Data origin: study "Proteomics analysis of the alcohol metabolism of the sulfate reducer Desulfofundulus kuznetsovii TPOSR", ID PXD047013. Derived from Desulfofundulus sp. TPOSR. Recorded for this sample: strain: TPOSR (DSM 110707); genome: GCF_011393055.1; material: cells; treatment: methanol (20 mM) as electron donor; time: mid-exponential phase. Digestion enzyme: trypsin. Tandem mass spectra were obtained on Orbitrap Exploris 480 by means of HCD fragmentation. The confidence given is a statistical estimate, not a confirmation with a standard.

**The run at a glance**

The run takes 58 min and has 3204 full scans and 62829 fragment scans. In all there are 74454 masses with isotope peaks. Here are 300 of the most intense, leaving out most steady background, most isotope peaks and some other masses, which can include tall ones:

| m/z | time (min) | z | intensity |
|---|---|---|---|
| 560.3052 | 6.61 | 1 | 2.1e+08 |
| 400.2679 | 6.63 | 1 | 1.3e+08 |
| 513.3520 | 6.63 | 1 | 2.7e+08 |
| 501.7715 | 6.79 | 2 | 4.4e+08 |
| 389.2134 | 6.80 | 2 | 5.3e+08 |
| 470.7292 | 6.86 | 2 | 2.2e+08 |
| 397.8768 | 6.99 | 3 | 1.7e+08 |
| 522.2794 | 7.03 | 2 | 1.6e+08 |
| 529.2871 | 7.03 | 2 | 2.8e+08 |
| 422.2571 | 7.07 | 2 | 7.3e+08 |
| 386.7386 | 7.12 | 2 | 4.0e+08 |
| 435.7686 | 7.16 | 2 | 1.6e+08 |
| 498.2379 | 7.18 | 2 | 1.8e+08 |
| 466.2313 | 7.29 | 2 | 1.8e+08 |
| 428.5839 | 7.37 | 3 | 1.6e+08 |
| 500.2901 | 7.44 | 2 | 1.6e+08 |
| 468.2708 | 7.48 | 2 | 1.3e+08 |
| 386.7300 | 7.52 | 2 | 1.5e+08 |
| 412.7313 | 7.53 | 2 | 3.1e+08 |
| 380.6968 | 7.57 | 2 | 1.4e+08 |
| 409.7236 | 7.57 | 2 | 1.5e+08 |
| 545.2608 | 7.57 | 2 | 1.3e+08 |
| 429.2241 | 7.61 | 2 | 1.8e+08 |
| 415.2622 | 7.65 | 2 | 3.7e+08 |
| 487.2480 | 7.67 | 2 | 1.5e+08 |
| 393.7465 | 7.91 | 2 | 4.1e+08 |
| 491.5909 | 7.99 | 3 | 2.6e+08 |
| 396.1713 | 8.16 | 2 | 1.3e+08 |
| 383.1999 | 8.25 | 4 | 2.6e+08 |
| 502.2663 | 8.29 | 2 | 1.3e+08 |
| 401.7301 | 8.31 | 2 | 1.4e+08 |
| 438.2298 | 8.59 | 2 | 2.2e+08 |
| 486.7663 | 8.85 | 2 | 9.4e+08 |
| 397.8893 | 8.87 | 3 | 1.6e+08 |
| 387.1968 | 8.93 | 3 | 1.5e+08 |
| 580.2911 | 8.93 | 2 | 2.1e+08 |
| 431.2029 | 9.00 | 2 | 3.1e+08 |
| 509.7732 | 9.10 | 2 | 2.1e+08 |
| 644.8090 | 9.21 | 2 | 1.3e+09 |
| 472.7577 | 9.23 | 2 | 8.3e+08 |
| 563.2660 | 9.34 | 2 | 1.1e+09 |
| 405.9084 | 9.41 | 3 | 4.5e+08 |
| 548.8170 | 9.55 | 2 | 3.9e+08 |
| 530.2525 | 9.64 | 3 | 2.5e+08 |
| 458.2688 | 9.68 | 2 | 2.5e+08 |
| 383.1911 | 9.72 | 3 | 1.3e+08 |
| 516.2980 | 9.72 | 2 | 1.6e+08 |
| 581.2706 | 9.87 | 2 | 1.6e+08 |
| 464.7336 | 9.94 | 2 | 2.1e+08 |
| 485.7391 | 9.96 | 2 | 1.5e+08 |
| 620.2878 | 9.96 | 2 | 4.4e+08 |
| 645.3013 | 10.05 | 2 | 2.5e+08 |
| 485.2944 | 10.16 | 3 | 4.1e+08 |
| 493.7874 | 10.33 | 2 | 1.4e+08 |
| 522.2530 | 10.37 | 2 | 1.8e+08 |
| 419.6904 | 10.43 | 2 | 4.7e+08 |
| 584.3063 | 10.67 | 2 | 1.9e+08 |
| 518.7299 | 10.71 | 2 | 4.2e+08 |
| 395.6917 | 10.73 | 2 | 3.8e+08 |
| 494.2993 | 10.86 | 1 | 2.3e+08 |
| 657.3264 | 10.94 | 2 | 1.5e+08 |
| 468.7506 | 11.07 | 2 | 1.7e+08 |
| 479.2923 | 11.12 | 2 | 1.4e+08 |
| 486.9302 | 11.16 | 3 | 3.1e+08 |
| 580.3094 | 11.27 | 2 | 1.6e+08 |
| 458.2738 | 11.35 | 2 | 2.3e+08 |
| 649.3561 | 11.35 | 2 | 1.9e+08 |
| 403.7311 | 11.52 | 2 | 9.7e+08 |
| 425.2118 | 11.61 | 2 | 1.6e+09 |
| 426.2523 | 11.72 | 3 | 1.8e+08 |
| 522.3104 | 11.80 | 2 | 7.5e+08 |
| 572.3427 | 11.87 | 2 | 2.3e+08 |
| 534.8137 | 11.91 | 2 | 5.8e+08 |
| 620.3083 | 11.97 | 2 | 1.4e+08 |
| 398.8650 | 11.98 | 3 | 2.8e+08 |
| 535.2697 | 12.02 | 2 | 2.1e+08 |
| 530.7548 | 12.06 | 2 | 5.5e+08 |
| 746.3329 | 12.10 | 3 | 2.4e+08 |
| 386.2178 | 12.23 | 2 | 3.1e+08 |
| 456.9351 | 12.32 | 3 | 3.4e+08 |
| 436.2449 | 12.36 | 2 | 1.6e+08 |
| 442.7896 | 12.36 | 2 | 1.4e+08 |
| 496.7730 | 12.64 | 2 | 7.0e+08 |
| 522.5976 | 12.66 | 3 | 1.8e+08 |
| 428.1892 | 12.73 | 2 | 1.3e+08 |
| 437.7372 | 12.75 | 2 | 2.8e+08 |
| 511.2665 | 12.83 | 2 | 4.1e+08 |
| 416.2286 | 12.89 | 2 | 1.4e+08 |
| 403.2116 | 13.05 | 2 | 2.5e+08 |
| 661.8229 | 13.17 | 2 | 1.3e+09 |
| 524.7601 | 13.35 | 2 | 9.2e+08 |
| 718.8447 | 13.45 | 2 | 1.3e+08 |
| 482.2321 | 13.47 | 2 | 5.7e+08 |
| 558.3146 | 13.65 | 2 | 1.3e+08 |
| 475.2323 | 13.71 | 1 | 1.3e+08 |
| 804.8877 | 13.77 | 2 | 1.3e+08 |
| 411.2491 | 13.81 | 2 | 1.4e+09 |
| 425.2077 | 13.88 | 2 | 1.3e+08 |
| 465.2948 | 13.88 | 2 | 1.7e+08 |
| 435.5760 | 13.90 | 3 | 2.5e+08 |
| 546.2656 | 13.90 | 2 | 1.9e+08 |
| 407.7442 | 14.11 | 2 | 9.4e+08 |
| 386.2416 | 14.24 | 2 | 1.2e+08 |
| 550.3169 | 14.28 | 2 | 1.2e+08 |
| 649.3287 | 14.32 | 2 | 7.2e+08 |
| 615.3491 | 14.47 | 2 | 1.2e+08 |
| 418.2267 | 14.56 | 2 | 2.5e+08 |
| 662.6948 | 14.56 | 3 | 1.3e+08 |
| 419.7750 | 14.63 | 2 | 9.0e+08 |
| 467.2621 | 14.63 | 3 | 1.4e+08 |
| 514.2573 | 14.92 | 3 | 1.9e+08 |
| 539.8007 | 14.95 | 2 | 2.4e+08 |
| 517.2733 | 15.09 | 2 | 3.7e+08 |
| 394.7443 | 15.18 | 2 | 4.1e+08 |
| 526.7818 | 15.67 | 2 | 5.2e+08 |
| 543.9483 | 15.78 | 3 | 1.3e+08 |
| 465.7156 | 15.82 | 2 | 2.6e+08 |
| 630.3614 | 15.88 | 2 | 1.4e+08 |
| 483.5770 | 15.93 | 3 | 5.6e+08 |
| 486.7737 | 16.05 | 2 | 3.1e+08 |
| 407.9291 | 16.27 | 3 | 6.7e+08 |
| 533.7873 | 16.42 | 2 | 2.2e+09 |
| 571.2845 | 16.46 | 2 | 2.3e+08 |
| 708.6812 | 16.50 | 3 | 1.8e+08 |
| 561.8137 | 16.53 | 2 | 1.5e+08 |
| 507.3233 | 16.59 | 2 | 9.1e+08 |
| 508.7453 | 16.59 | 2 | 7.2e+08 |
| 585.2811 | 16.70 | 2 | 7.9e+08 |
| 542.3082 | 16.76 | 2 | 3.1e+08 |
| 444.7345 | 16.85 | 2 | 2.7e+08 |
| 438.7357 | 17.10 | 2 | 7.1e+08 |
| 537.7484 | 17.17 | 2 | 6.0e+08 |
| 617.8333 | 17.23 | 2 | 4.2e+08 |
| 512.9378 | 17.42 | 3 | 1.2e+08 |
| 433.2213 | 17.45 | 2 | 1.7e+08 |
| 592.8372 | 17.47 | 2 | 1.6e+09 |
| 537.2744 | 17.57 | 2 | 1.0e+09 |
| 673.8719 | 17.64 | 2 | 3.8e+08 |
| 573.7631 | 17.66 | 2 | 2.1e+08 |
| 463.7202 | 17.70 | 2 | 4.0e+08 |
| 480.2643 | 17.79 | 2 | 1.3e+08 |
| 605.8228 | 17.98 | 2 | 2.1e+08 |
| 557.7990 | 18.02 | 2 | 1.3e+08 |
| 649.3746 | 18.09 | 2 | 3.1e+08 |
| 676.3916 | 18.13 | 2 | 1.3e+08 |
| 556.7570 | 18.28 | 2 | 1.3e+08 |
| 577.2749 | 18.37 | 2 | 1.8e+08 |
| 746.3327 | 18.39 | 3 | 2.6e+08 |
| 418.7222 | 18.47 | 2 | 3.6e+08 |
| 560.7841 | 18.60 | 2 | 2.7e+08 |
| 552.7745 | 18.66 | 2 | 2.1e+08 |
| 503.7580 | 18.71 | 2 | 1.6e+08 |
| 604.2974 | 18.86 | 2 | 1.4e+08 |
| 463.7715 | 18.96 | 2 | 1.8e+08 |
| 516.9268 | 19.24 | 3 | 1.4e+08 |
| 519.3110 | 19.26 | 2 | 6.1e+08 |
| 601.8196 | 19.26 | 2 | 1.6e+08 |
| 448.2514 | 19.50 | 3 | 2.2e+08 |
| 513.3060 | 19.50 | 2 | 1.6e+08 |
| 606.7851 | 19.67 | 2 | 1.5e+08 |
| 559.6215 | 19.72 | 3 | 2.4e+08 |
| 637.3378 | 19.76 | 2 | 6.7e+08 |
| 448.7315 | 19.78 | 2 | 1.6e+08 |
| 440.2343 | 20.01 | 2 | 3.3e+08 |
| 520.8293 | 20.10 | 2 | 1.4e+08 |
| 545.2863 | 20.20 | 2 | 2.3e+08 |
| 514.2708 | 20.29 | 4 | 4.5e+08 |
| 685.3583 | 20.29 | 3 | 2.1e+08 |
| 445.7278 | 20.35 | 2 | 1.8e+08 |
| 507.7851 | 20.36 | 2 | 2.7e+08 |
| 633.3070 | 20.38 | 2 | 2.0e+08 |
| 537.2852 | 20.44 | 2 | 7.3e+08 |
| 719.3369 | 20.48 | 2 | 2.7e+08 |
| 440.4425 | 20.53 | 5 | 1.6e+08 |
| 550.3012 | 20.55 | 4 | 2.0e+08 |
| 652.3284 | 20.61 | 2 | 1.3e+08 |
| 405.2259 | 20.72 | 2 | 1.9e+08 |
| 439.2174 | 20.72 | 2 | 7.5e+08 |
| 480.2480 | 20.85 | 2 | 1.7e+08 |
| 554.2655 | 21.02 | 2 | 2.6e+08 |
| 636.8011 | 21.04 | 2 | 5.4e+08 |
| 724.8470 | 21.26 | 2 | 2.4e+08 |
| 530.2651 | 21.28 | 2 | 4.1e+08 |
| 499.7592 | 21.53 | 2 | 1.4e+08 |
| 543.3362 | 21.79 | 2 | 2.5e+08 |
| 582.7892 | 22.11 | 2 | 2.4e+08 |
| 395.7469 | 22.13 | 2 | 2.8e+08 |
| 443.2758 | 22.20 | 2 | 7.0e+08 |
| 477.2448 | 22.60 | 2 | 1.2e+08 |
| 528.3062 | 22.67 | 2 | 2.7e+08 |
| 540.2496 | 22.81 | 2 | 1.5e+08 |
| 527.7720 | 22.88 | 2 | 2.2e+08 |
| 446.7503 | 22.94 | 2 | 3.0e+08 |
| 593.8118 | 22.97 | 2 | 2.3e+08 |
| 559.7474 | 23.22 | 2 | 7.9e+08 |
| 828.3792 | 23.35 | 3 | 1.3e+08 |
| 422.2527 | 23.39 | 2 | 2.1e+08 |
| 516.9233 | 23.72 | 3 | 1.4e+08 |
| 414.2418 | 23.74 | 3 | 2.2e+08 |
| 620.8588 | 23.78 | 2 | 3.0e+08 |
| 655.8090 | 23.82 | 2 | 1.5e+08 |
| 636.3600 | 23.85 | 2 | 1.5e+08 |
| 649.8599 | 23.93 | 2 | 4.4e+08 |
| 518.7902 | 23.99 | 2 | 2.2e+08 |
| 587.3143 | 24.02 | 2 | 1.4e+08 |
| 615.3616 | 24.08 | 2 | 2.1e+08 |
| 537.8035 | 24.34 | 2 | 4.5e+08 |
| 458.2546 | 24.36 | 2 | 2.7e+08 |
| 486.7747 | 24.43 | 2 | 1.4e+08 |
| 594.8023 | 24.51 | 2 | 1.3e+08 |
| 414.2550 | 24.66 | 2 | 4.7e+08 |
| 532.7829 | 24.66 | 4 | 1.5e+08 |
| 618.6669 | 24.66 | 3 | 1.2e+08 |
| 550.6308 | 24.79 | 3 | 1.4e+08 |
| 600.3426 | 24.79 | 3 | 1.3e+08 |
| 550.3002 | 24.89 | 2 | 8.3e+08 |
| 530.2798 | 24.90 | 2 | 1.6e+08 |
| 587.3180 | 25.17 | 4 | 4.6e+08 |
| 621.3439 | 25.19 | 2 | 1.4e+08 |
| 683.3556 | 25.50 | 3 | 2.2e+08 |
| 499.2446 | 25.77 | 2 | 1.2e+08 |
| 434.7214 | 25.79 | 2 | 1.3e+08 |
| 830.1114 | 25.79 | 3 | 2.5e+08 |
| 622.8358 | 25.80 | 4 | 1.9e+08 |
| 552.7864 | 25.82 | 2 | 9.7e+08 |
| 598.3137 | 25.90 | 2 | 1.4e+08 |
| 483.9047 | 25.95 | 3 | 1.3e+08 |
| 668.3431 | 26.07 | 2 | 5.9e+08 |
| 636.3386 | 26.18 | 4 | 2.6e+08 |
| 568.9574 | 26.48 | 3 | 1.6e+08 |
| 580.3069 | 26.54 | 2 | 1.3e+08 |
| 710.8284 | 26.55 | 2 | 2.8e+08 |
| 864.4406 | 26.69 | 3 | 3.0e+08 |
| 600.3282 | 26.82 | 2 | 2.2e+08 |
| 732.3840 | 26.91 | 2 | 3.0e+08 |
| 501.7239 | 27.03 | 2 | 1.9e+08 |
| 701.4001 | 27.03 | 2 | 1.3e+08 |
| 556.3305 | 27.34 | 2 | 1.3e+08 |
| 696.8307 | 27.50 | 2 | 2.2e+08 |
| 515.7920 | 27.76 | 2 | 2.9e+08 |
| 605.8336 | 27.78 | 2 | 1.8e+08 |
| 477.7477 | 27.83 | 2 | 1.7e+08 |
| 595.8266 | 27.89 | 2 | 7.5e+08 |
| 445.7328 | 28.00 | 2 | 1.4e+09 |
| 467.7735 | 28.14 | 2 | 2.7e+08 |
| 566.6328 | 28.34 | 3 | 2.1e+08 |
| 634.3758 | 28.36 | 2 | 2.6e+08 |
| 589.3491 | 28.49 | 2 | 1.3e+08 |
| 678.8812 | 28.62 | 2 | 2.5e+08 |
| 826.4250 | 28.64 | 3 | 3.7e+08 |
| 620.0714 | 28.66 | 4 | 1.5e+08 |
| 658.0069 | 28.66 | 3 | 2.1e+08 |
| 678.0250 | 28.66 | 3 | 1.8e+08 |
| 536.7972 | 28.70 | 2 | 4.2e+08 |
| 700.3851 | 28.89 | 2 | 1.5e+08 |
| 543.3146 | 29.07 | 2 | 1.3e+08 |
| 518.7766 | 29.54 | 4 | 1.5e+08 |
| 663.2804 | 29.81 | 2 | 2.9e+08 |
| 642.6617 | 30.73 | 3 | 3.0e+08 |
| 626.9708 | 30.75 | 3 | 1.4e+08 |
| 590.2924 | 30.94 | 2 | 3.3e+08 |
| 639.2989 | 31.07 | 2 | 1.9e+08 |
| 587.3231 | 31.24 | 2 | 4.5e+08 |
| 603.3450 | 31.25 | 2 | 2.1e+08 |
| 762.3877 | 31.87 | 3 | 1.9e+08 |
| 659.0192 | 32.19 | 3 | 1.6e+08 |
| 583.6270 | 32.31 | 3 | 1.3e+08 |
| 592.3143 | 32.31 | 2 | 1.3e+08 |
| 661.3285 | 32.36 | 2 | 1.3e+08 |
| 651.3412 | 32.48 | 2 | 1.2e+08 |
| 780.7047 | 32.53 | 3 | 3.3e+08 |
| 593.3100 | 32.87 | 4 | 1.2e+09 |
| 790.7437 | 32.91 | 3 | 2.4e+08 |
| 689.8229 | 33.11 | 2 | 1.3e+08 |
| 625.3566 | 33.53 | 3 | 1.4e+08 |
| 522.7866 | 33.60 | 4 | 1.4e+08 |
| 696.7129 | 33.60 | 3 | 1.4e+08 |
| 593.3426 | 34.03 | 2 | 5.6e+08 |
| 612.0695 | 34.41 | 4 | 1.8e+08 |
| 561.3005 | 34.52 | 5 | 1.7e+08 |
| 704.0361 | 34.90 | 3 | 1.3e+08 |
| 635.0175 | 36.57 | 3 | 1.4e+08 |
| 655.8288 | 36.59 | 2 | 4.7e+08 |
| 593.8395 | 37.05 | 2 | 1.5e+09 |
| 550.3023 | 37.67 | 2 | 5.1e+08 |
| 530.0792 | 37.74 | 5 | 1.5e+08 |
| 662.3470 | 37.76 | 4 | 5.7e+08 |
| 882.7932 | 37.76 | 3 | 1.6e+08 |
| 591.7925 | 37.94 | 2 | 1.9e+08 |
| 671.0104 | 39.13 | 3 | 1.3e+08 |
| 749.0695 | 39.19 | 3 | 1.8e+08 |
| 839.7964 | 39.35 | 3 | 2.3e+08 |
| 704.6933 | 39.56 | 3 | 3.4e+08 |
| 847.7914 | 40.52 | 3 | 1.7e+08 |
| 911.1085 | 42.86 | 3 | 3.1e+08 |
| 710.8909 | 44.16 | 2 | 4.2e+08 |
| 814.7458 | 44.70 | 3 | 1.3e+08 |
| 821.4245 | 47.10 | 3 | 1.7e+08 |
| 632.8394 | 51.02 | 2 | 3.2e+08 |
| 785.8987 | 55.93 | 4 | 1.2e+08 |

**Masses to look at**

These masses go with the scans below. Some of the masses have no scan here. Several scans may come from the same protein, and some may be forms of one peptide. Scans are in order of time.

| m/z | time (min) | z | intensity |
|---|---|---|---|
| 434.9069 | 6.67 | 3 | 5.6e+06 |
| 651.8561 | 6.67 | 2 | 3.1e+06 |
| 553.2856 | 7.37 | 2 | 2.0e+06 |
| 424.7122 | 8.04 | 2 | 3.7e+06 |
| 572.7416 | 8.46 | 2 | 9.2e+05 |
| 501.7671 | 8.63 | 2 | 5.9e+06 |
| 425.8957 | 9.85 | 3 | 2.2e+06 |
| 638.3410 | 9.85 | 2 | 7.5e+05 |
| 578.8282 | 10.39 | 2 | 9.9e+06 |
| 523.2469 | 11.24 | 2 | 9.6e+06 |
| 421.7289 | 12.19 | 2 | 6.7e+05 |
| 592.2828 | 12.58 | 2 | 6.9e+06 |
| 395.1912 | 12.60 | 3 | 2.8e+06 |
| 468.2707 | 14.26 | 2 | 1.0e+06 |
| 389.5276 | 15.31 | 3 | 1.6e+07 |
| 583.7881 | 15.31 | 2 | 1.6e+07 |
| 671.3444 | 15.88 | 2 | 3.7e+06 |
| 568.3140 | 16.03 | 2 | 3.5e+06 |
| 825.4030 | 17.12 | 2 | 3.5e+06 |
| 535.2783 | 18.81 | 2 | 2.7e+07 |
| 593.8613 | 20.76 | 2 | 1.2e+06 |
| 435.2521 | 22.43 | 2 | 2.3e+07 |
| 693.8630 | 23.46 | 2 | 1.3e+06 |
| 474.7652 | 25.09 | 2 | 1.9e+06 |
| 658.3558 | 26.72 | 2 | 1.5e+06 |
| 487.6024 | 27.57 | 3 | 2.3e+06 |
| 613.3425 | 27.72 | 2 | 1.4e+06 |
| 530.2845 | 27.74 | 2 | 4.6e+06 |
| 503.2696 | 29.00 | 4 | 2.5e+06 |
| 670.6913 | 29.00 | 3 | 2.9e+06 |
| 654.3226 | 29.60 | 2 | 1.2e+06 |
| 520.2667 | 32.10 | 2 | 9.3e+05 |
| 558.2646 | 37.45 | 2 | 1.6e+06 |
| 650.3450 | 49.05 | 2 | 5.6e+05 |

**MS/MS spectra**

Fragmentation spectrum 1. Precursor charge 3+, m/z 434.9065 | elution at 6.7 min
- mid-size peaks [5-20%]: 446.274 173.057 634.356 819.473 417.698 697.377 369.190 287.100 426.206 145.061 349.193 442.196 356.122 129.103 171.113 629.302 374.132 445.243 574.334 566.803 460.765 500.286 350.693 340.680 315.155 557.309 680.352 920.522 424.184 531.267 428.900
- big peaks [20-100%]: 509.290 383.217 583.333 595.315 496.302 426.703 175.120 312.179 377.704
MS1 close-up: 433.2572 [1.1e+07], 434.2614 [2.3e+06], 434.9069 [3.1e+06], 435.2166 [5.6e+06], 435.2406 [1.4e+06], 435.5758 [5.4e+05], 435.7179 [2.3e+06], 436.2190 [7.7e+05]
Peaks accounted for:
- y5+, 634.36
- y7+, 819.47
- y8+, 920.52
- y8++, 460.77
- y9++, 509.29
- y10++, 566.80
- y11++, 595.32
- b2+, 171.11
- y1-H2O+, 129.10
- y9-H2O++, 500.29
- p-H2O+++, 428.90
Best hit: IGDPTGKTETRK [99%]

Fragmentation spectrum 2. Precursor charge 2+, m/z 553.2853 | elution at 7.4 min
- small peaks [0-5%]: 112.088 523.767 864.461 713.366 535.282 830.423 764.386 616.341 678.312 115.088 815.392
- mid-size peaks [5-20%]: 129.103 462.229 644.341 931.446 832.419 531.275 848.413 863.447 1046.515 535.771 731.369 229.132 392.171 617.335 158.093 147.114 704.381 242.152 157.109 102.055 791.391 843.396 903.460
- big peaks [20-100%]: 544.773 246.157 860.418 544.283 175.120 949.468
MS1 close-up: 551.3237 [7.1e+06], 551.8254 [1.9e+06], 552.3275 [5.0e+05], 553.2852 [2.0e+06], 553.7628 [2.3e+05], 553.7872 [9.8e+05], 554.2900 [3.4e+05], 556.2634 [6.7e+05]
Peaks accounted for:
- y1+, 175.12
- y2+, 246.16
- y4+, 462.23
- y6+, 678.31
- y7+, 791.39
- y8+, 848.41
- y9+, 949.47
- b6+, 644.34
- b7+, 731.37
- b8+, 860.42
- b9+, 931.45
- y1-H2O+, 157.11
- y1-NH3+, 158.09
- y2-NH3+, 229.13
- b7-H2O+, 713.37
- b8-NH3+, 843.40
- a6+, 616.34
- a8+, 832.42
- a9+, 903.46
- p-H2O++, 544.28
- p-NH3++, 544.77
- Imm-E, 102.06
- Imm-R-NH3, 112.09
Best hit: RTGLSESEAR [99%]

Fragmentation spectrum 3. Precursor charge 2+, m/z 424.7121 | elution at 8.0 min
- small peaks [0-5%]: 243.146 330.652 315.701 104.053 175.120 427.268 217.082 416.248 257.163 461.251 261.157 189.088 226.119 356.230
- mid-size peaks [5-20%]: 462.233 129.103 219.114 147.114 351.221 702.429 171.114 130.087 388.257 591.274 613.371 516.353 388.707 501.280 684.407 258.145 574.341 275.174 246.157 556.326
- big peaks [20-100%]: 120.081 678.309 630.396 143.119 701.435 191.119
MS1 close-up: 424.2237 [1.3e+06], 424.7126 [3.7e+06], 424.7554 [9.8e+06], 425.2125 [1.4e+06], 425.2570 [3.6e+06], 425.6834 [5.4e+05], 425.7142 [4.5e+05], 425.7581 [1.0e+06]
Against scan 2, this peptide measures about 257.15 Da lighter. The peaks in common include that scan's y1+, y2+, y4+ and y6+. Shifted by that mass: that scan's y8+ to 591.27 (y5+ here).
Peaks accounted for:
- y1+, 175.12
- y2+, 246.16
- y4+, 462.23
- y5+, 591.27
- y6+, 678.31
- b2+, 171.11
- b3+, 258.15
- y6-H2O++, 330.65
- a2+, 143.12
Best hit: GLSESEAR [98%]

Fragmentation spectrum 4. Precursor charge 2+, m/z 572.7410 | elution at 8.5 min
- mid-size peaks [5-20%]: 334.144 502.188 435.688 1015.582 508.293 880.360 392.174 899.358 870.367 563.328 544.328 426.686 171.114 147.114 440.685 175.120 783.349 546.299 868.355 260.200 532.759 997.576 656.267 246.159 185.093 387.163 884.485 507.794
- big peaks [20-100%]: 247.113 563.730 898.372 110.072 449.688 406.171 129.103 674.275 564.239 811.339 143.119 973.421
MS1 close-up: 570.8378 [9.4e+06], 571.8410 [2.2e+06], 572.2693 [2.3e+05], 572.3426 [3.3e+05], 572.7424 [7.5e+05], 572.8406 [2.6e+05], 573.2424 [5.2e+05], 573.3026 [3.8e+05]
Peaks accounted for:
- y2+, 247.11
- y3+, 334.14
- b3+, 387.16
- b4+, 502.19
- b6+, 674.28
- b7+, 811.34
- b7++, 406.17
- b8+, 898.37
- b8++, 449.69
- b6-H2O+, 656.27
- b8-H2O+, 880.36
- b8-H2O++, 440.69
- p-H2O++, 563.73
- internal SP, 185.09
- Imm-H, 110.07
Best hit: RDDDATHSPM [99%]

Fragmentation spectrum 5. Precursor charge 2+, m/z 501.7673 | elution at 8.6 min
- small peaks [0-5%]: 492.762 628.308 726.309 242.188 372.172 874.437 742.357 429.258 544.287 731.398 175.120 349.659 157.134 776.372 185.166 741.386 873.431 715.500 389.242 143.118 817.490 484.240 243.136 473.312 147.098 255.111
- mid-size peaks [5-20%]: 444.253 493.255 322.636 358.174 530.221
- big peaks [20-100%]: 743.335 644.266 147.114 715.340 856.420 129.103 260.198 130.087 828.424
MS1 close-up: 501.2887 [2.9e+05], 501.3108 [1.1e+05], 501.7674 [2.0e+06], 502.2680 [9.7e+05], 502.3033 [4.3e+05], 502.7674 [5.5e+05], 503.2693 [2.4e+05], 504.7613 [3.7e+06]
Peaks accounted for:
- y1+, 147.11
- y2+, 260.20
- y4+, 473.31
- y6+, 731.40
- y7++, 444.25
- b4+, 530.22
- b5+, 644.27
- b5++, 322.64
- b6+, 743.34
- b6++, 372.17
- b7+, 856.42
- y1-H2O+, 129.10
- y1-NH3+, 130.09
- y2-H2O+, 242.19
- b2-NH3+, 255.11
- b6-NH3+, 726.31
- a6+, 715.34
- a7+, 828.42
- p-H2O++, 492.76
- p-NH3++, 493.26
Best hit: DREENVIK [99%]

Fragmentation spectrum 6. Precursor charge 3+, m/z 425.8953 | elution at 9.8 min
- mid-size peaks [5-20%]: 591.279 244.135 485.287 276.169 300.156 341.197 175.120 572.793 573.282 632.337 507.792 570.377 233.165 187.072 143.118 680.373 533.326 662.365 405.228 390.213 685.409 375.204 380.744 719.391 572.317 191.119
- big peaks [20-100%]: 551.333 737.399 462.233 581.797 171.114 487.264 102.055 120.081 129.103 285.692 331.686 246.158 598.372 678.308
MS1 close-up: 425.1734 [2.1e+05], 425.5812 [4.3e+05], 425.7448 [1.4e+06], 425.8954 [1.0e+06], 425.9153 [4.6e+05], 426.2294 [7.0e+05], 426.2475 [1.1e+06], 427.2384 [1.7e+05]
Relative to scan 2, the neutral mass is about 170.11 Da heavier. Shared peaks include scan 2's y1+, y2+, y4+ and y6+.
Peaks accounted for:
- y1+, 175.12
- y2+, 246.16
- y3+, 375.20
- y4+, 462.23
- y5+, 591.28
- y6+, 678.31
- y11++, 581.80
- b2+, 171.11
- b5+, 485.29
- b6+, 598.37
- b7+, 685.41
- y11-H2O++, 572.79
- y11-NH3++, 573.28
- a2+, 143.12
- a6+, 570.38
- Imm-E, 102.06
Best hit: IGRTGLSESEAR [99%]

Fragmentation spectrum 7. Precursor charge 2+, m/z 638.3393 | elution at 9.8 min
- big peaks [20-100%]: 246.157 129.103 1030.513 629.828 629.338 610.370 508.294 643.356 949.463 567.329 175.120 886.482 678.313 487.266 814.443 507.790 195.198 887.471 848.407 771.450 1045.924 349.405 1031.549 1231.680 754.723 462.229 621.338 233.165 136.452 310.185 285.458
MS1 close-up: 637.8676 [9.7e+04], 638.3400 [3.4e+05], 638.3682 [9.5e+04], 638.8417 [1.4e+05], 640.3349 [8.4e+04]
The same neutral mass as scan 6, at another charge and at about the same time. Shared peaks include scan 6's y1+, y2+, y4+ and y6+.
Peaks accounted for:
- y1+, 175.12
- y2+, 246.16
- y4+, 462.23
- y6+, 678.31
- y8+, 848.41
- y9+, 949.46
- b8+, 814.44
- b10+, 1030.51
- b3-NH3+, 310.19
- p-H2O++, 629.34
- p-NH3++, 629.83
Best hit: IGRTGLSESEAR [99%]

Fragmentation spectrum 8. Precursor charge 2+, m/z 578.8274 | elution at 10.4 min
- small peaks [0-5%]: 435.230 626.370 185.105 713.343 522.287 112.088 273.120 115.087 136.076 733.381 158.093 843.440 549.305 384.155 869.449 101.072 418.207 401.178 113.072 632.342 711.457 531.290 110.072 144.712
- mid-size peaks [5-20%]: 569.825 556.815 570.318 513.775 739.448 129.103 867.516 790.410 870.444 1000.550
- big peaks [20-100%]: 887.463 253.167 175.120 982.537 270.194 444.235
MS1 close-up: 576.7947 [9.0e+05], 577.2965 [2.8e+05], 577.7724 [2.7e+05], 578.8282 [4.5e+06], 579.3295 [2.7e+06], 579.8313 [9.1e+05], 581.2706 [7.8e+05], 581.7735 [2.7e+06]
Peaks accounted for:
- y1+, 175.12
- y3+, 418.21
- y4+, 531.29
- y5+, 632.34
- y6+, 733.38
- y7+, 790.41
- y8+, 887.46
- y8++, 444.24
- y9++, 522.29
- b2+, 270.19
- b6+, 626.37
- b7+, 739.45
- b8+, 867.52
- b9+, 982.54
- y1-NH3+, 158.09
- y2-NH3+, 273.12
- y3-NH3+, 401.18
- y8-H2O+, 869.45
- y8-NH3+, 870.44
- y8-H2O++, 435.23
- y9-NH3++, 513.78
- b2-NH3+, 253.17
- a7+, 711.46
- p-H2O++, 569.83
- p-NH3++, 570.32
- Imm-Q, 101.07
- Imm-R-NH3, 112.09
Best hit: LRPGTTLQDR [99%]

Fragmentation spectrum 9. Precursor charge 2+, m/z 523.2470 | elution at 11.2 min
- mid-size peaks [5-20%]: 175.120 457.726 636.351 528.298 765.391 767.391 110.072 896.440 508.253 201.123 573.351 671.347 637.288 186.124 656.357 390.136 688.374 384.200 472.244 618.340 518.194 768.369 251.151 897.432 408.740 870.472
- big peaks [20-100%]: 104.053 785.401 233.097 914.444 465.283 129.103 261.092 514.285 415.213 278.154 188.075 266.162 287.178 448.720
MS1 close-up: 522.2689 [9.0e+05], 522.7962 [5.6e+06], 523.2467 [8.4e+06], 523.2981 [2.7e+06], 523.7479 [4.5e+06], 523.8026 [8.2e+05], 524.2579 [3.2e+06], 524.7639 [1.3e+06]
Peaks accounted for:
- y2+, 278.15
- y3+, 415.21
- y4+, 528.30
- y5+, 656.36
- y6+, 785.40
- y7+, 914.44
- y7++, 457.73
- b2+, 261.09
- b3+, 390.14
- b4+, 518.19
- b7+, 896.44
- b7++, 448.72
- y6-H2O+, 767.39
- y6-NH3+, 768.37
- y6-H2O++, 384.20
- a2+, 233.10
- internal LH, 251.15
- internal HK, 266.16
- internal EQLH, 508.25
- Imm-M, 104.05
- Imm-H, 110.07
Best hit: MEEQLHKM [99%]

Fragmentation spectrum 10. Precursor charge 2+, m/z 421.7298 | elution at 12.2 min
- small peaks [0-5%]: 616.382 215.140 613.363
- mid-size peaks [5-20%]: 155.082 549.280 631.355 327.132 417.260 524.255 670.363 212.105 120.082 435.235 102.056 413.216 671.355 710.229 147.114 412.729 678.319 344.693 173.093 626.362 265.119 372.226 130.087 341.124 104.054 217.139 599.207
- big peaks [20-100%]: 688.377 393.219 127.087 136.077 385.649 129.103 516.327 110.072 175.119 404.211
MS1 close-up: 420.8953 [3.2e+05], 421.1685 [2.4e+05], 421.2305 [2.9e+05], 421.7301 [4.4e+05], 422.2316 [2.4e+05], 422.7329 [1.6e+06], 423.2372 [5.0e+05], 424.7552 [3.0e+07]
Peaks accounted for:
- y1+, 175.12
- y3+, 417.26
- y4+, 516.33
- y5+, 631.36
- y6+, 688.38
- y6++, 344.69
- y7++, 393.22
- b2+, 155.08
- b3+, 212.11
- b4+, 327.13
- y6-H2O+, 670.36
- y6-NH3+, 671.36
- a2+, 127.09
- p-H2O++, 412.73
- p-NH3++, 413.22
Best hit: GPGDVNKR [99%]

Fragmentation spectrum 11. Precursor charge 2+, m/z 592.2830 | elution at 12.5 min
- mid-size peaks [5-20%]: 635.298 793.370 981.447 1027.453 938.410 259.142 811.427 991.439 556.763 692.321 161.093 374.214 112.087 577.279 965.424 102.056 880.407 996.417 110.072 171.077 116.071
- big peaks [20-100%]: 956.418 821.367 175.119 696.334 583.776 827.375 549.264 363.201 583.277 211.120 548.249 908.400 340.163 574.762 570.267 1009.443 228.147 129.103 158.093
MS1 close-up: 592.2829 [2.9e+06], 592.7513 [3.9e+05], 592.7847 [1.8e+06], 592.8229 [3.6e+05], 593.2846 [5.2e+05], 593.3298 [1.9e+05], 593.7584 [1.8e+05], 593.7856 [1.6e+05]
Peaks accounted for:
- y1+, 175.12
- y3+, 363.20
- y5+, 549.26
- y6+, 696.33
- y7+, 827.38
- y8+, 956.42
- y9++, 556.76
- b2+, 228.15
- b5+, 635.30
- b6+, 692.32
- b7+, 821.37
- b8+, 908.40
- b9+, 1009.44
- y1-NH3+, 158.09
- y2-NH3+, 259.14
- y8-H2O+, 938.41
- y9-NH3++, 548.25
- b2-NH3+, 211.12
- b3-NH3+, 340.16
- b9-H2O+, 991.44
- a7+, 793.37
- a8+, 880.41
- a9+, 981.45
- p-H2O++, 583.28
- Imm-E, 102.06
- Imm-R-NH3, 112.09
- p-H2O++ isotope, 583.78
Best hit: AREMFGESTR [99%]

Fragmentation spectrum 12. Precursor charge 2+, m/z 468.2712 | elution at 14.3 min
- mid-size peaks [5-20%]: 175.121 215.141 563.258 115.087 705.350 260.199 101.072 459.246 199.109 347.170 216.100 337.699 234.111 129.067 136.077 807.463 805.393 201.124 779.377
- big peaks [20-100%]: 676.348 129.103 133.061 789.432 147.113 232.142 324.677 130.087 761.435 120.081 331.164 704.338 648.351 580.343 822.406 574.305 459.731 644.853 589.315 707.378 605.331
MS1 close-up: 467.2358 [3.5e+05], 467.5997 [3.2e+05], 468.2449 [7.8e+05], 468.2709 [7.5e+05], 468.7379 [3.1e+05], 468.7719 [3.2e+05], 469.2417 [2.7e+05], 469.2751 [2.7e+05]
Peaks accounted for:
- y1+, 147.11
- y2+, 260.20
- b2+, 129.07
- b5+, 563.26
- b6+, 676.35
- b7+, 789.43
- y1-H2O+, 129.10
- y1-NH3+, 130.09
- a2+, 101.07
- a3+, 216.10
- a6+, 648.35
- a7+, 761.44
- Imm-Y, 136.08
Best hit: GADRYLLK [95%]

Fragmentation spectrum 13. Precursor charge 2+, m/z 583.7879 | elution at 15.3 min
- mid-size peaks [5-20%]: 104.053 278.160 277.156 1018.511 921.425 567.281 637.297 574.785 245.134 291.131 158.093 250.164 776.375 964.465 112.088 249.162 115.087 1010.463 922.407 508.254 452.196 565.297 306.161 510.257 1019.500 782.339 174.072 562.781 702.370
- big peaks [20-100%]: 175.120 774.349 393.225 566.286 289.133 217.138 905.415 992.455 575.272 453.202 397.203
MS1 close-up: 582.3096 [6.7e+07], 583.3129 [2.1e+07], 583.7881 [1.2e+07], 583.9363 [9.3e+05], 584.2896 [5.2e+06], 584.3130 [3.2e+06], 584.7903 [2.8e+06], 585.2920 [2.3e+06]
Peaks accounted for:
- y1+, 175.12
- y3+, 393.23
- y4+, 508.25
- y5+, 637.30
- y6++, 397.20
- b2+, 245.13
- b6+, 774.35
- b7+, 921.43
- b8+, 992.46
- y1-NH3+, 158.09
- y6-NH3+, 776.38
- y7-NH3+, 905.42
- a2+, 217.14
- a8+, 964.47
- p-H2O++, 574.79
- p-NH3++, 575.27
- Imm-M, 104.05
- Imm-R-NH3, 112.09
Best hit: MLEREDFAR [99%]

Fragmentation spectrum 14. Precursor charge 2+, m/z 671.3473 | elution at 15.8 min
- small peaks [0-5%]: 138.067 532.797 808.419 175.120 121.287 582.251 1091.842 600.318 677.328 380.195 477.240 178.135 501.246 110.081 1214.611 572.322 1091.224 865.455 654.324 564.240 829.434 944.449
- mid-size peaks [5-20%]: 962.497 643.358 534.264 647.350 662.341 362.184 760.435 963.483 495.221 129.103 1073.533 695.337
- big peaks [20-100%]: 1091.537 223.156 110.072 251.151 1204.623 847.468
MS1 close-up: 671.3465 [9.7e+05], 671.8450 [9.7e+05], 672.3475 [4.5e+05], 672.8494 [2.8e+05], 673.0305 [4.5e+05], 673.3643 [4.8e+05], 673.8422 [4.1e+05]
Peaks accounted for:
- y1+, 175.12
- y4+, 477.24
- y5+, 534.26
- y6+, 647.35
- y7+, 760.44
- y8+, 847.47
- y9+, 962.50
- y10+, 1091.54
- y11+, 1204.62
- b2+, 251.15
- b3+, 380.20
- b4+, 495.22
- b5+, 582.25
- b6+, 695.34
- b7+, 808.42
- b8+, 865.46
- y10-H2O+, 1073.53
- b3-H2O+, 362.18
- b5-H2O+, 564.24
- b6-H2O+, 677.33
- a2+, 223.16
- p-H2O++, 662.34
- Imm-H, 110.07
Best hit: HIEDSLIGSNTR [99%]

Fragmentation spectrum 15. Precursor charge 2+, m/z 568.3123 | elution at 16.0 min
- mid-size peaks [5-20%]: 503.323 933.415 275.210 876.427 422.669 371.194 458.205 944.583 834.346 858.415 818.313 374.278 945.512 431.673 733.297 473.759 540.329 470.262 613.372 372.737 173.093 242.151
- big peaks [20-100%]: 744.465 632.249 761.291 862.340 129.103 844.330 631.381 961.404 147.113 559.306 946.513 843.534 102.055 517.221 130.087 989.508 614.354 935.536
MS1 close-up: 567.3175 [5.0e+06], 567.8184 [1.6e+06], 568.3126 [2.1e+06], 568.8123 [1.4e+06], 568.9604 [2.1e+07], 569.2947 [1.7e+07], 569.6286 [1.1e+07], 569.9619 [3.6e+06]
Compared with scan 12, the neutral mass is about 200.08 Da heavier. Recurring here: that scan's y1+. Moved by the same mass: that scan's b6+ to 876.43 (b8+ here), b7+ to 989.51 (b9+ here).
Peaks accounted for:
- y1+, 147.11
- y8+, 935.54
- b8+, 876.43
- b9+, 989.51
- y1-H2O+, 129.10
- y1-NH3+, 130.09
- b8-H2O+, 858.42
- a1+, 102.06
- a2+, 173.09
- p-H2O++, 559.31
Best hit: EAGADRYLLK [90%]

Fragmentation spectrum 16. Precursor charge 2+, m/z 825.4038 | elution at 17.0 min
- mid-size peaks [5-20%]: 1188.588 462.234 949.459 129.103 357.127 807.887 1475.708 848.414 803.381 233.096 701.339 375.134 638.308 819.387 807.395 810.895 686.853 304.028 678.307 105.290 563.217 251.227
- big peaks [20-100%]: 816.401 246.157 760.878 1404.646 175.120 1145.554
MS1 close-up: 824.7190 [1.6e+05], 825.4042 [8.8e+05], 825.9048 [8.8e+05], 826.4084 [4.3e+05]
Compared with scan 6, this peptide measures about 374.13 Da heavier. The peaks in common include scan 6's y1+, y2+, y4+ and y6+.
Peaks accounted for:
- y1+, 175.12
- y2+, 246.16
- y4+, 462.23
- y6+, 678.31
- y8+, 848.41
- y9+, 949.46
- y14++, 760.88
- b3+, 375.13
- b6+, 701.34
- b11+, 1188.59
- b12++, 638.31
- b13+, 1404.65
- b14+, 1475.71
- y11-NH3+, 1145.55
- y13-NH3++, 686.85
- b3-H2O+, 357.13
- a2+, 233.10
- p-H2O++, 816.40
Best hit: EMNIGRTGLSESEAR [99%]

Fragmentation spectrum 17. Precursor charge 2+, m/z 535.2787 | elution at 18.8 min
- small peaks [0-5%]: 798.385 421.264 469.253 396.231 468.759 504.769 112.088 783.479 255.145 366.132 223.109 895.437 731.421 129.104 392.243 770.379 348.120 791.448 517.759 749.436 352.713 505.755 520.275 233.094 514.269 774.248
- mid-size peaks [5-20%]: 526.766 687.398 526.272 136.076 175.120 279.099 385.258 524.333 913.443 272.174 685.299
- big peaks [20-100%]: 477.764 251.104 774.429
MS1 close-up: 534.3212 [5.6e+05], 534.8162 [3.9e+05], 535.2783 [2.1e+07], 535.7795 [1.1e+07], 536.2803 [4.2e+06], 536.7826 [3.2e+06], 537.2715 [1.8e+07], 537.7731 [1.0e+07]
Peaks accounted for:
- y1+, 175.12
- y2+, 272.17
- y3+, 385.26
- y5++, 352.71
- y6+, 791.45
- y6++, 396.23
- y7++, 477.76
- b2+, 279.10
- b3+, 366.13
- b5+, 685.30
- b6+, 798.39
- b7+, 895.44
- y2-NH3+, 255.15
- y4-NH3+, 524.33
- y5-NH3+, 687.40
- y6-NH3+, 774.43
- y7-H2O++, 468.76
- y7-NH3++, 469.25
- b3-H2O+, 348.12
- a2+, 251.10
- p-H2O++, 526.27
- p-NH3++, 526.77
- Imm-R-NH3, 112.09
- Imm-Y, 136.08
Best hit: DYSYRLPR [99%]

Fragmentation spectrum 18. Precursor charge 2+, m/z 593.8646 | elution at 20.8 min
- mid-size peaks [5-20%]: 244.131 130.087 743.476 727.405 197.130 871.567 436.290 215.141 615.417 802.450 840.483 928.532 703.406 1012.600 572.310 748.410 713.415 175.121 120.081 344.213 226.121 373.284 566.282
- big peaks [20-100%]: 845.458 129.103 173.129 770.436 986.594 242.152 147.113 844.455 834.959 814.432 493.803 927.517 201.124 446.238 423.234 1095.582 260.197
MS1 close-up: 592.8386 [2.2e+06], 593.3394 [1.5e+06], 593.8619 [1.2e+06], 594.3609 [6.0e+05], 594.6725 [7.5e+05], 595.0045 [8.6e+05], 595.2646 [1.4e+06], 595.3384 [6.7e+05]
Peaks accounted for:
- y1+, 147.11
- y2+, 260.20
- y3+, 373.28
- y5+, 615.42
- y6+, 743.48
- y7+, 871.57
- y7++, 436.29
- y8+, 986.59
- y8++, 493.80
- b2+, 201.12
- b5+, 572.31
- b7+, 814.43
- b8+, 927.52
- y1-H2O+, 129.10
- y1-NH3+, 130.09
- a2+, 173.13
Best hit: SIDKQLEIIK [90%]

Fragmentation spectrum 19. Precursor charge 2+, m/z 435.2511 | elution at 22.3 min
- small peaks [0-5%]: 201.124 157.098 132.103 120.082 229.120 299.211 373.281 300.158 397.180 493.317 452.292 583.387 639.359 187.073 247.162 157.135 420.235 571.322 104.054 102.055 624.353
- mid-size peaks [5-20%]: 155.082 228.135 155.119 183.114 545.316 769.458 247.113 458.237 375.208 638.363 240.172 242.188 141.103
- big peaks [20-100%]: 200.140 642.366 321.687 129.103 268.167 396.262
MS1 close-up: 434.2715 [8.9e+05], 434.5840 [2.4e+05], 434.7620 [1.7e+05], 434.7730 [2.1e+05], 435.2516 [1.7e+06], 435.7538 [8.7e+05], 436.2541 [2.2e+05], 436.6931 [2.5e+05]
Peaks accounted for:
- y2+, 247.11
- y3+, 375.21
- y5+, 545.32
- y6+, 642.37
- y6++, 321.69
- b2+, 228.14
- a2+, 200.14
- internal PG, 155.08
- internal IK, 242.19
- internal IPG, 268.17
- internal GIK, 299.21
- internal PGIK, 396.26
- internal PGIKP, 493.32
- Imm-M, 104.05
Best hit: NIPGIKPM [95%]

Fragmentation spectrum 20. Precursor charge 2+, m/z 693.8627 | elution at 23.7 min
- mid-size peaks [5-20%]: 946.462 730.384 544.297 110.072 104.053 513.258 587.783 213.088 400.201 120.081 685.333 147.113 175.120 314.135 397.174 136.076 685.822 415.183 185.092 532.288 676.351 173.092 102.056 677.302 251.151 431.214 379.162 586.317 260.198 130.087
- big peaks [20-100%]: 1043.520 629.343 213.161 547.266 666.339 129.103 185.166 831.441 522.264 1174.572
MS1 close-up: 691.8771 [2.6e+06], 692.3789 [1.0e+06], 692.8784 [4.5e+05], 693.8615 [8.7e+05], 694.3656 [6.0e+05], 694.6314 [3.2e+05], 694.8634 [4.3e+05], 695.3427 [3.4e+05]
Peaks accounted for:
- y1+, 175.12
- y4+, 532.29
- y5+, 629.34
- y7+, 831.44
- y8+, 946.46
- y9+, 1043.52
- y9++, 522.26
- y10++, 587.78
- b2+, 213.16
- y9-H2O++, 513.26
- a2+, 185.17
- internal PD-CO, 185.09
- internal PD, 213.09
- internal PDT, 314.14
- internal PDTT, 415.18
- Imm-M, 104.05
- Imm-Y, 136.08
Best hit: VIMPDTTPPPYR [99%]

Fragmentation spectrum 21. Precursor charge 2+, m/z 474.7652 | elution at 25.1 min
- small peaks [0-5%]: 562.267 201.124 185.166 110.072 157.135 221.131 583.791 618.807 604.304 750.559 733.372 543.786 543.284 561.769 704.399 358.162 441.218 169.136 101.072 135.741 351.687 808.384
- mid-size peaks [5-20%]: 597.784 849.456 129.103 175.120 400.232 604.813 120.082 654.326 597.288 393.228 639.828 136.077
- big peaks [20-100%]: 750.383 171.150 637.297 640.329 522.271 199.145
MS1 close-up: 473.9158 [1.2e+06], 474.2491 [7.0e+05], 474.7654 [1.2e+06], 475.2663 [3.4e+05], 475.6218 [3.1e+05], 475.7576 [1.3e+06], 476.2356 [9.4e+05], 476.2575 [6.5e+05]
Peaks accounted for:
- y1+, 175.12
- y3+, 393.23
- y4+, 522.27
- y5+, 637.30
- y6+, 750.38
- y7+, 849.46
- b2+, 199.15
- a2+, 171.15
- internal LDE, 358.16
- Imm-F, 120.08
Best hit: VVLDEFAR [99%]

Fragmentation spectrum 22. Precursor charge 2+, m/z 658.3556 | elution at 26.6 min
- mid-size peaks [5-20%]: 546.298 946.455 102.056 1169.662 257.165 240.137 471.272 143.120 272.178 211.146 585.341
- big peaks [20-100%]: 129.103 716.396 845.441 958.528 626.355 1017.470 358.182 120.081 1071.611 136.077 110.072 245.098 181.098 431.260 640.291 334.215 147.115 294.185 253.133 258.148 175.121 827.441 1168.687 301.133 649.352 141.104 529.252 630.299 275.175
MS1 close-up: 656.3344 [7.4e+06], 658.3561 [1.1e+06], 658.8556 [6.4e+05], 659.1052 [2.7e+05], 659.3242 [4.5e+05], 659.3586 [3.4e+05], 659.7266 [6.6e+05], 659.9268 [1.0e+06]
Peaks accounted for:
- y1+, 147.12
- y2+, 275.18
- y4+, 431.26
- y5+, 546.30
- y7+, 716.40
- y8+, 845.44
- y9+, 958.53
- y10+, 1071.61
- y11+, 1168.69
- b2+, 245.10
- b3+, 358.18
- b4+, 471.27
- y1-H2O+, 129.10
- y2-H2O+, 257.17
- y2-NH3+, 258.15
- y5-NH3+, 529.25
- y8-H2O+, 827.44
- b2-CH4SO+, 181.10
- b3-CH4SO+, 294.19
- p-CH4SO++, 626.36
- p-H2O++, 649.35
- internal PI, 211.15
- Imm-E, 102.06
Best hit: M(+15.99)PILEGLDGVQK [98%]

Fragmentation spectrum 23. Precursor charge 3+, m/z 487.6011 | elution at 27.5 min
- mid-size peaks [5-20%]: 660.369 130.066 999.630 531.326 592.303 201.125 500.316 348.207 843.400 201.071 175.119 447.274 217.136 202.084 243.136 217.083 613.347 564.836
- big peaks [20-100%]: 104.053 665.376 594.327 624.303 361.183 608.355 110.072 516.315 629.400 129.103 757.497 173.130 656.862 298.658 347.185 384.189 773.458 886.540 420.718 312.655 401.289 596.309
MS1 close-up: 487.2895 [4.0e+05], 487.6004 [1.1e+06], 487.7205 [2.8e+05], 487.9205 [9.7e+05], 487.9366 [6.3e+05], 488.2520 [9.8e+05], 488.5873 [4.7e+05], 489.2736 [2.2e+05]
Peaks accounted for:
- y1+, 175.12
- y3+, 401.29
- y4+, 516.32
- y5+, 629.40
- y6+, 757.50
- y7+, 886.54
- y8+, 999.63
- y8++, 500.32
- y9++, 564.84
- y10++, 608.36
- y11++, 665.38
- y11-NH3++, 656.86
- internal NS, 202.08
- internal SE, 217.08
- internal EL, 243.14
- Imm-M, 104.05
Best hit: MNSELEKIDLIR [99%]

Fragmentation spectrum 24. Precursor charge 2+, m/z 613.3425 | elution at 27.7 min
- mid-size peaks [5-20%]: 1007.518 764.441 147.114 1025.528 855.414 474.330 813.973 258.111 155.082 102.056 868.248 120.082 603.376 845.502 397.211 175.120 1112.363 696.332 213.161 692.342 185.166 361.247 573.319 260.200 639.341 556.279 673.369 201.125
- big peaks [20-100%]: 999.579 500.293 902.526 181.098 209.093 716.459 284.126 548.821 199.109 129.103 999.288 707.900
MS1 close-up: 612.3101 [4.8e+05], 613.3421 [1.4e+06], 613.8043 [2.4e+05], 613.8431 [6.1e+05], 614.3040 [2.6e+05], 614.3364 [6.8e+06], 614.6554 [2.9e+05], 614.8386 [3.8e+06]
Peaks accounted for:
- y1+, 147.11
- y2+, 260.20
- y3+, 361.25
- y4+, 474.33
- y5+, 603.38
- y6+, 716.46
- y7+, 845.50
- y8+, 902.53
- y9+, 999.58
- y9++, 500.29
- y10++, 548.82
- y1-H2O+, 129.10
- b2-H2O+, 209.09
- a1+, 102.06
- a2+, 199.11
- internal PG, 155.08
- internal PGE, 284.13
- internal PGEL, 397.21
- internal PGELEL, 639.34
Best hit: EPPGELELTLK [99%]

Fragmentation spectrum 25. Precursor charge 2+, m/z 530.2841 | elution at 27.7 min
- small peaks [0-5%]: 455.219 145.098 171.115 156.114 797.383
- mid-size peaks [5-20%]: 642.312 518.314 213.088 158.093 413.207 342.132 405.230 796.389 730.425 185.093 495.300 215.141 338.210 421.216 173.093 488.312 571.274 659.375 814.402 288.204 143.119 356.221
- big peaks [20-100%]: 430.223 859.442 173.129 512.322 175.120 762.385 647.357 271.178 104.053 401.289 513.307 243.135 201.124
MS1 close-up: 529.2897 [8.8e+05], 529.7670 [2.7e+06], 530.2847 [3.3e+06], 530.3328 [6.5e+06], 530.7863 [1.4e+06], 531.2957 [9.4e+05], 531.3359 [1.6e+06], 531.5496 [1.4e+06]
Peaks accounted for:
- y1+, 175.12
- y3+, 405.23
- y4+, 518.31
- y5+, 647.36
- y6+, 762.39
- y7+, 859.44
- y7++, 430.22
- b2+, 201.12
- b4+, 413.21
- y1-NH3+, 158.09
- y7-H2O++, 421.22
- a2+, 173.13
- internal PD-CO, 185.09
- internal PD, 213.09
- internal EL-CO, 215.14
- internal EL, 243.14
- internal PDE, 342.13
- internal LPDE, 455.22
- Imm-M, 104.05
Best hit: SLPDELMVR [99%]

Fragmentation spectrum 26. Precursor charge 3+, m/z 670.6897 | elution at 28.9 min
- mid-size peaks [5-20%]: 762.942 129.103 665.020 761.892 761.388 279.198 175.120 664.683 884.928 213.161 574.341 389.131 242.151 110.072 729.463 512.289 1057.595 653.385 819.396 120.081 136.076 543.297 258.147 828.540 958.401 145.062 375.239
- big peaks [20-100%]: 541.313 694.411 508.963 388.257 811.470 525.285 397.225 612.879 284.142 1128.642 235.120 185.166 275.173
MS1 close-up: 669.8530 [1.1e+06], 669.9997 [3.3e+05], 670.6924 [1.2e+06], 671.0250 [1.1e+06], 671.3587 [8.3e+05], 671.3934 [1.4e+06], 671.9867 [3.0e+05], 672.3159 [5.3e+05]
Peaks accounted for:
- y1+, 175.12
- y4++, 279.20
- y11++, 612.88
- y12++, 694.41
- y13++, 762.94
- y14++, 811.47
- b2+, 145.06
- b4+, 389.13
- b9+, 958.40
- p-H2O+++, 664.68
- p-NH3+++, 665.02
- Imm-H, 110.07
- Imm-Y, 136.08
Best hit: SGEDPHYTAPVLADIIRR [90%]

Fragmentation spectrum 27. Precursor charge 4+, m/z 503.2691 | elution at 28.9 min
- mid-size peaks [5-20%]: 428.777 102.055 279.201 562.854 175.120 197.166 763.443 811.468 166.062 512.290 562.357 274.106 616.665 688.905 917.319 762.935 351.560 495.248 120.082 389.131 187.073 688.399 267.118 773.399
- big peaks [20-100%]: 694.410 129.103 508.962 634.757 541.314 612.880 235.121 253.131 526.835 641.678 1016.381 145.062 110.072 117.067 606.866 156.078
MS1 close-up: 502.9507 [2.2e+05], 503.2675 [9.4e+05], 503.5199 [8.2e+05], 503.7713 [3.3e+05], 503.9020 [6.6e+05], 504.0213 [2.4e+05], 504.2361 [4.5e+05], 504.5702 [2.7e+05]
The same neutral mass as scan 26, in a different charge state and at about the same time. Recurring here: scan 26's b2+, b4+, y1+, y4++, y11++, y12++, y13++ and y14++.
Peaks accounted for:
- y1+, 175.12
- y4++, 279.20
- y7++, 428.78
- y9++, 526.84
- y9+++, 351.56
- y10++, 562.36
- y11++, 612.88
- y12++, 694.41
- y13++, 762.94
- y13+++, 508.96
- y14++, 811.47
- y14+++, 541.31
- y17+++, 641.68
- b2+, 145.06
- b3+, 274.11
- b4+, 389.13
- a2+, 117.07
- internal GE, 187.07
- internal PH, 235.12
- Imm-E, 102.06
- Imm-H, 110.07
- y10++ isotope, 562.85
- y13++ isotope, 763.44
Best hit: SGEDPHYTAPVLADIIRR [99%]

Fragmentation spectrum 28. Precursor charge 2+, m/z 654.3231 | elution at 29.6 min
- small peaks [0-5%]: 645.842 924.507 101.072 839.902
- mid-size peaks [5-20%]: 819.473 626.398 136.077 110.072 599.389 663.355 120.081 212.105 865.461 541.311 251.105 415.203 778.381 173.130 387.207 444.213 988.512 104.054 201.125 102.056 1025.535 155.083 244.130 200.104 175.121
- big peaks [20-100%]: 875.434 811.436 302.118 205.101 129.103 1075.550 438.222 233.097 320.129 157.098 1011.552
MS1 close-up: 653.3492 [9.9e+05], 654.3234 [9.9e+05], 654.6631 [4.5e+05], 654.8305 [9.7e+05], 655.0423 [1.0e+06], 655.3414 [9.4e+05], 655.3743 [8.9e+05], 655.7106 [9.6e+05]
Peaks accounted for:
- y1+, 175.12
- y5+, 663.36
- y6+, 778.38
- y7+, 875.43
- y7++, 438.22
- y8+, 988.51
- y9+, 1075.55
- b2+, 233.10
- b3+, 320.13
- y7-CH4SO+, 811.44
- y9-CH4SO+, 1011.55
- b3-H2O+, 302.12
- b4-H2O+, 415.20
- a2+, 205.10
- internal SL-CO, 173.13
- internal SL, 201.13
- Imm-E, 102.06
- Imm-M, 104.05
Best hit: TMSLPDELM(+15.99)VR [99%]

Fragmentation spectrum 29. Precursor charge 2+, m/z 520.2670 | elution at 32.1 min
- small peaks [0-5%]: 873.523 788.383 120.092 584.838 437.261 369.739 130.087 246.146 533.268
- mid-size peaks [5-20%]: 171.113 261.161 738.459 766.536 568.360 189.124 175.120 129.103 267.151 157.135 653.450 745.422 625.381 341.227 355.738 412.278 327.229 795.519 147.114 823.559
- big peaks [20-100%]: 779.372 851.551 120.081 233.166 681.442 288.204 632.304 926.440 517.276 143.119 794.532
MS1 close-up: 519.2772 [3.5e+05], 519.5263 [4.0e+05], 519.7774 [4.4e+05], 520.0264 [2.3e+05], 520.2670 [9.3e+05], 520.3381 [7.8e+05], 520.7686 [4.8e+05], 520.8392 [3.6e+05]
Peaks accounted for:
- y1+, 175.12
- y2+, 288.20
- y4+, 517.28
- y5+, 632.30
- y6+, 779.37
- y7+, 926.44
- b2+, 261.16
- a2+, 233.17
- Imm-F, 120.08
Best hit: LFFDNDLR [99%]

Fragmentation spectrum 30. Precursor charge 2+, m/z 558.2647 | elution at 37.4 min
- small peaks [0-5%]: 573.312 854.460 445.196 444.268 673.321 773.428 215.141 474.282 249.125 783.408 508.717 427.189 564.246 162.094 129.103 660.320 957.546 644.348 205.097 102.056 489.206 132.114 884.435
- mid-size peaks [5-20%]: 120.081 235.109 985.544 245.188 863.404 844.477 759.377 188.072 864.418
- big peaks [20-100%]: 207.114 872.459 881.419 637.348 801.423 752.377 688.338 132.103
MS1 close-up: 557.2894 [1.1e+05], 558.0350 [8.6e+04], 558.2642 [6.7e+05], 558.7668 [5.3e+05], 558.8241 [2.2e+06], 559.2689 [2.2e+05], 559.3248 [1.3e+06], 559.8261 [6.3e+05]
Peaks accounted for:
- y1+, 205.10
- y3+, 474.28
- y4+, 637.35
- y5+, 752.38
- y6+, 881.42
- b2+, 235.11
- y6-H2O+, 863.40
- a2+, 207.11
- internal EDYR, 564.25
- Imm-E, 102.06
- Imm-F, 120.08
Best hit: SFEDYRLW [99%]

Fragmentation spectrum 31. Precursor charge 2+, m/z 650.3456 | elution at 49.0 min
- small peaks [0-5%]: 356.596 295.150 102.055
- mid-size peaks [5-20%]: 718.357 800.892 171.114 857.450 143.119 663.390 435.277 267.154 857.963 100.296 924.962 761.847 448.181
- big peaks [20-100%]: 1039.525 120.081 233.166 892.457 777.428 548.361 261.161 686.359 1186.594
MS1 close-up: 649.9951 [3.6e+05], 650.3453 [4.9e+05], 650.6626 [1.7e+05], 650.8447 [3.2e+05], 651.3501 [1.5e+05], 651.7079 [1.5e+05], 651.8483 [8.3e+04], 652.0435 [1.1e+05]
Relative to scan 29, this peptide measures about 260.16 Da heavier. Recurring here: scan 29's b2+. Moved by the same mass: scan 29's y1+ to 435.28 (y3+ here), y2+ to 548.36 (y4+ here), y4+ to 777.43 (y6+ here), y5+ to 892.46 (y7+ here), y6+ to 1039.53 (y8+ here).
Peaks accounted for:
- y3+, 435.28
- y4+, 548.36
- y5+, 663.39
- y6+, 777.43
- y7+, 892.46
- y8+, 1039.53
- y9+, 1186.59
- b2+, 261.16
- a2+, 233.17
- Imm-F, 120.08
Best hit: LFFDNDLRFL [99%]

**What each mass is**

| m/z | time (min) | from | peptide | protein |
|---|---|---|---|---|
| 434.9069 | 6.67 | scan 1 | IGDPTGKTETRK | tyrS |
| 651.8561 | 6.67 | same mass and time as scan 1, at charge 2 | IGDPTGKTETRK | tyrS |
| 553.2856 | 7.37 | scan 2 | RTGLSESEAR | NADPH-dependent 2,4-dienoyl-CoA reductase, sulfur reductase (A0A1M6LXL7) |
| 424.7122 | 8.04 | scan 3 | GLSESEAR | NADPH-dependent 2,4-dienoyl-CoA reductase, sulfur reductase (A0A1M6LXL7) |
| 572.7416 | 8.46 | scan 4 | RDDDATHSPM | pheS |
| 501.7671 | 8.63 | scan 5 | DREENVIK | rplD |
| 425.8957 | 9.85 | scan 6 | IGRTGLSESEAR | NADPH-dependent 2,4-dienoyl-CoA reductase, sulfur reductase (A0A1M6LXL7) |
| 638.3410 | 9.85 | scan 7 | IGRTGLSESEAR | NADPH-dependent 2,4-dienoyl-CoA reductase, sulfur reductase (A0A1M6LXL7) |
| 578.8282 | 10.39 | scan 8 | LRPGTTLQDR | Iron-only hydrogenase maturation protein HydE (A0A1M6ENJ0) |
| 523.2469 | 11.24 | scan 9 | MEEQLHKM | pheS |
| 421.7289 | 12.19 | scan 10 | GPGDVNKR | NADPH-dependent 2,4-dienoyl-CoA reductase, sulfur reductase (A0A1M6LXL7) |
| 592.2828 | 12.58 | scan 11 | AREMFGESTR | pheS |
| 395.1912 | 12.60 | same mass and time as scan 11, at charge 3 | AREMFGESTR | pheS |
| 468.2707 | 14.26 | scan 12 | GADRYLLK | Iron-only hydrogenase maturation protein HydE (A0A1M6ENJ0) |
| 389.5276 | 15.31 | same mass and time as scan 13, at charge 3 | MLEREDFAR | tyrS |
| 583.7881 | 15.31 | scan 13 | MLEREDFAR | tyrS |
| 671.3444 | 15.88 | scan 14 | HIEDSLIGSNTR | Glucose-1-phosphate thymidylyltransferase (A0A1M6EVI1) |
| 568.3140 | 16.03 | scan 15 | EAGADRYLLK | Iron-only hydrogenase maturation protein HydE (A0A1M6ENJ0) |
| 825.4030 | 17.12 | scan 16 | EMNIGRTGLSESEAR | NADPH-dependent 2,4-dienoyl-CoA reductase, sulfur reductase (A0A1M6LXL7) |
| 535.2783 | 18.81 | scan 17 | DYSYRLPR | rplD |
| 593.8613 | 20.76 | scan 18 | SIDKQLEIIK | tyrS |
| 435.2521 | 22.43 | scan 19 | NIPGIKPM | rplD |
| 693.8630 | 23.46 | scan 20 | VIMPDTTPPPYR | Iron-only hydrogenase maturation protein HydE (A0A1M6ENJ0) |
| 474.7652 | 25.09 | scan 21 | VVLDEFAR | Glucose-1-phosphate thymidylyltransferase (A0A1M6EVI1) |
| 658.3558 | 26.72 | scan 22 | M(+15.99)PILEGLDGVQK | tyrS |
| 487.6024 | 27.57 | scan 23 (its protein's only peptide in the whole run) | MNSELEKIDLIR | DUF4342 domain-containing protein (A0A1M6A675) (rests on one peptide) |
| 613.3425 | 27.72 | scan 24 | EPPGELELTLK | Iron-only hydrogenase maturation protein HydE (A0A1M6ENJ0) |
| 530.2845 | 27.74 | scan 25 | SLPDELMVR | tyrS |
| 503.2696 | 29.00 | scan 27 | SGEDPHYTAPVLADIIRR | Iron-only hydrogenase maturation protein HydE (A0A1M6ENJ0) |
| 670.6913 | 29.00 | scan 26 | SGEDPHYTAPVLADIIRR | Iron-only hydrogenase maturation protein HydE (A0A1M6ENJ0) |
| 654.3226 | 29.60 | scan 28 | TMSLPDELM(+15.99)VR | tyrS |
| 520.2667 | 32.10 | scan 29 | LFFDNDLR | pheS |
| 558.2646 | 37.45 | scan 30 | SFEDYRLW | Iron-only hydrogenase maturation protein HydE (A0A1M6ENJ0) |
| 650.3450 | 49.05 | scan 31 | LFFDNDLRFL | pheS |

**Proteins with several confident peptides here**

- Scans 1, 13, 18, 22, 25 and 28: 6 peptides of Tyrosine--tRNA ligase (tyrS, A0A1M6F513, Desulfofundulus thermosubterraneus). These scans cover residues 3-12, 83-94, 150-158, 219-230 and 252-262 of its 408 residues.
- Scans 2, 3, 6, 7, 10 and 16: 5 peptides of NADPH-dependent 2,4-dienoyl-CoA reductase, sulfur reductase (SAMN02745219_03268, A0A1M6LXL7, Desulfofundulus thermosubterraneus). These scans cover residues 346-360 and 406-413 of its 569 residues.
- Scans 4, 9, 11, 29 and 31: 5 peptides of Phenylalanine--tRNA ligase alpha subunit (pheS, A0A1M6F6U9, Desulfofundulus thermosubterraneus). These scans cover residues 1-8, 199-208, 234-243 and 328-337 of its 340 residues.
- Scans 5, 17 and 19: 3 peptides of Large ribosomal subunit protein uL4 (rplD, A0A1M6G7V7, Desulfofundulus thermosubterraneus). These scans cover residues 96-103, 158-165 and 169-176 of its 208 residues.
- Scans 8, 12, 15, 20, 24, 26, 27 and 30: 7 peptides of Iron-only hydrogenase maturation protein HydE (SAMN02745219_01260, A0A1M6ENJ0, Desulfofundulus thermosubterraneus). These scans cover residues 110-127, 145-152, 154-163, 175-184, 245-255 and 293-304 of its 354 residues.
- Scans 14 and 21: 2 peptides of Glucose-1-phosphate thymidylyltransferase (SAMN02745219_01293, A0A1M6EVI1, Desulfofundulus thermosubterraneus). These scans cover residues 234-241 and 321-332 of its 355 residues.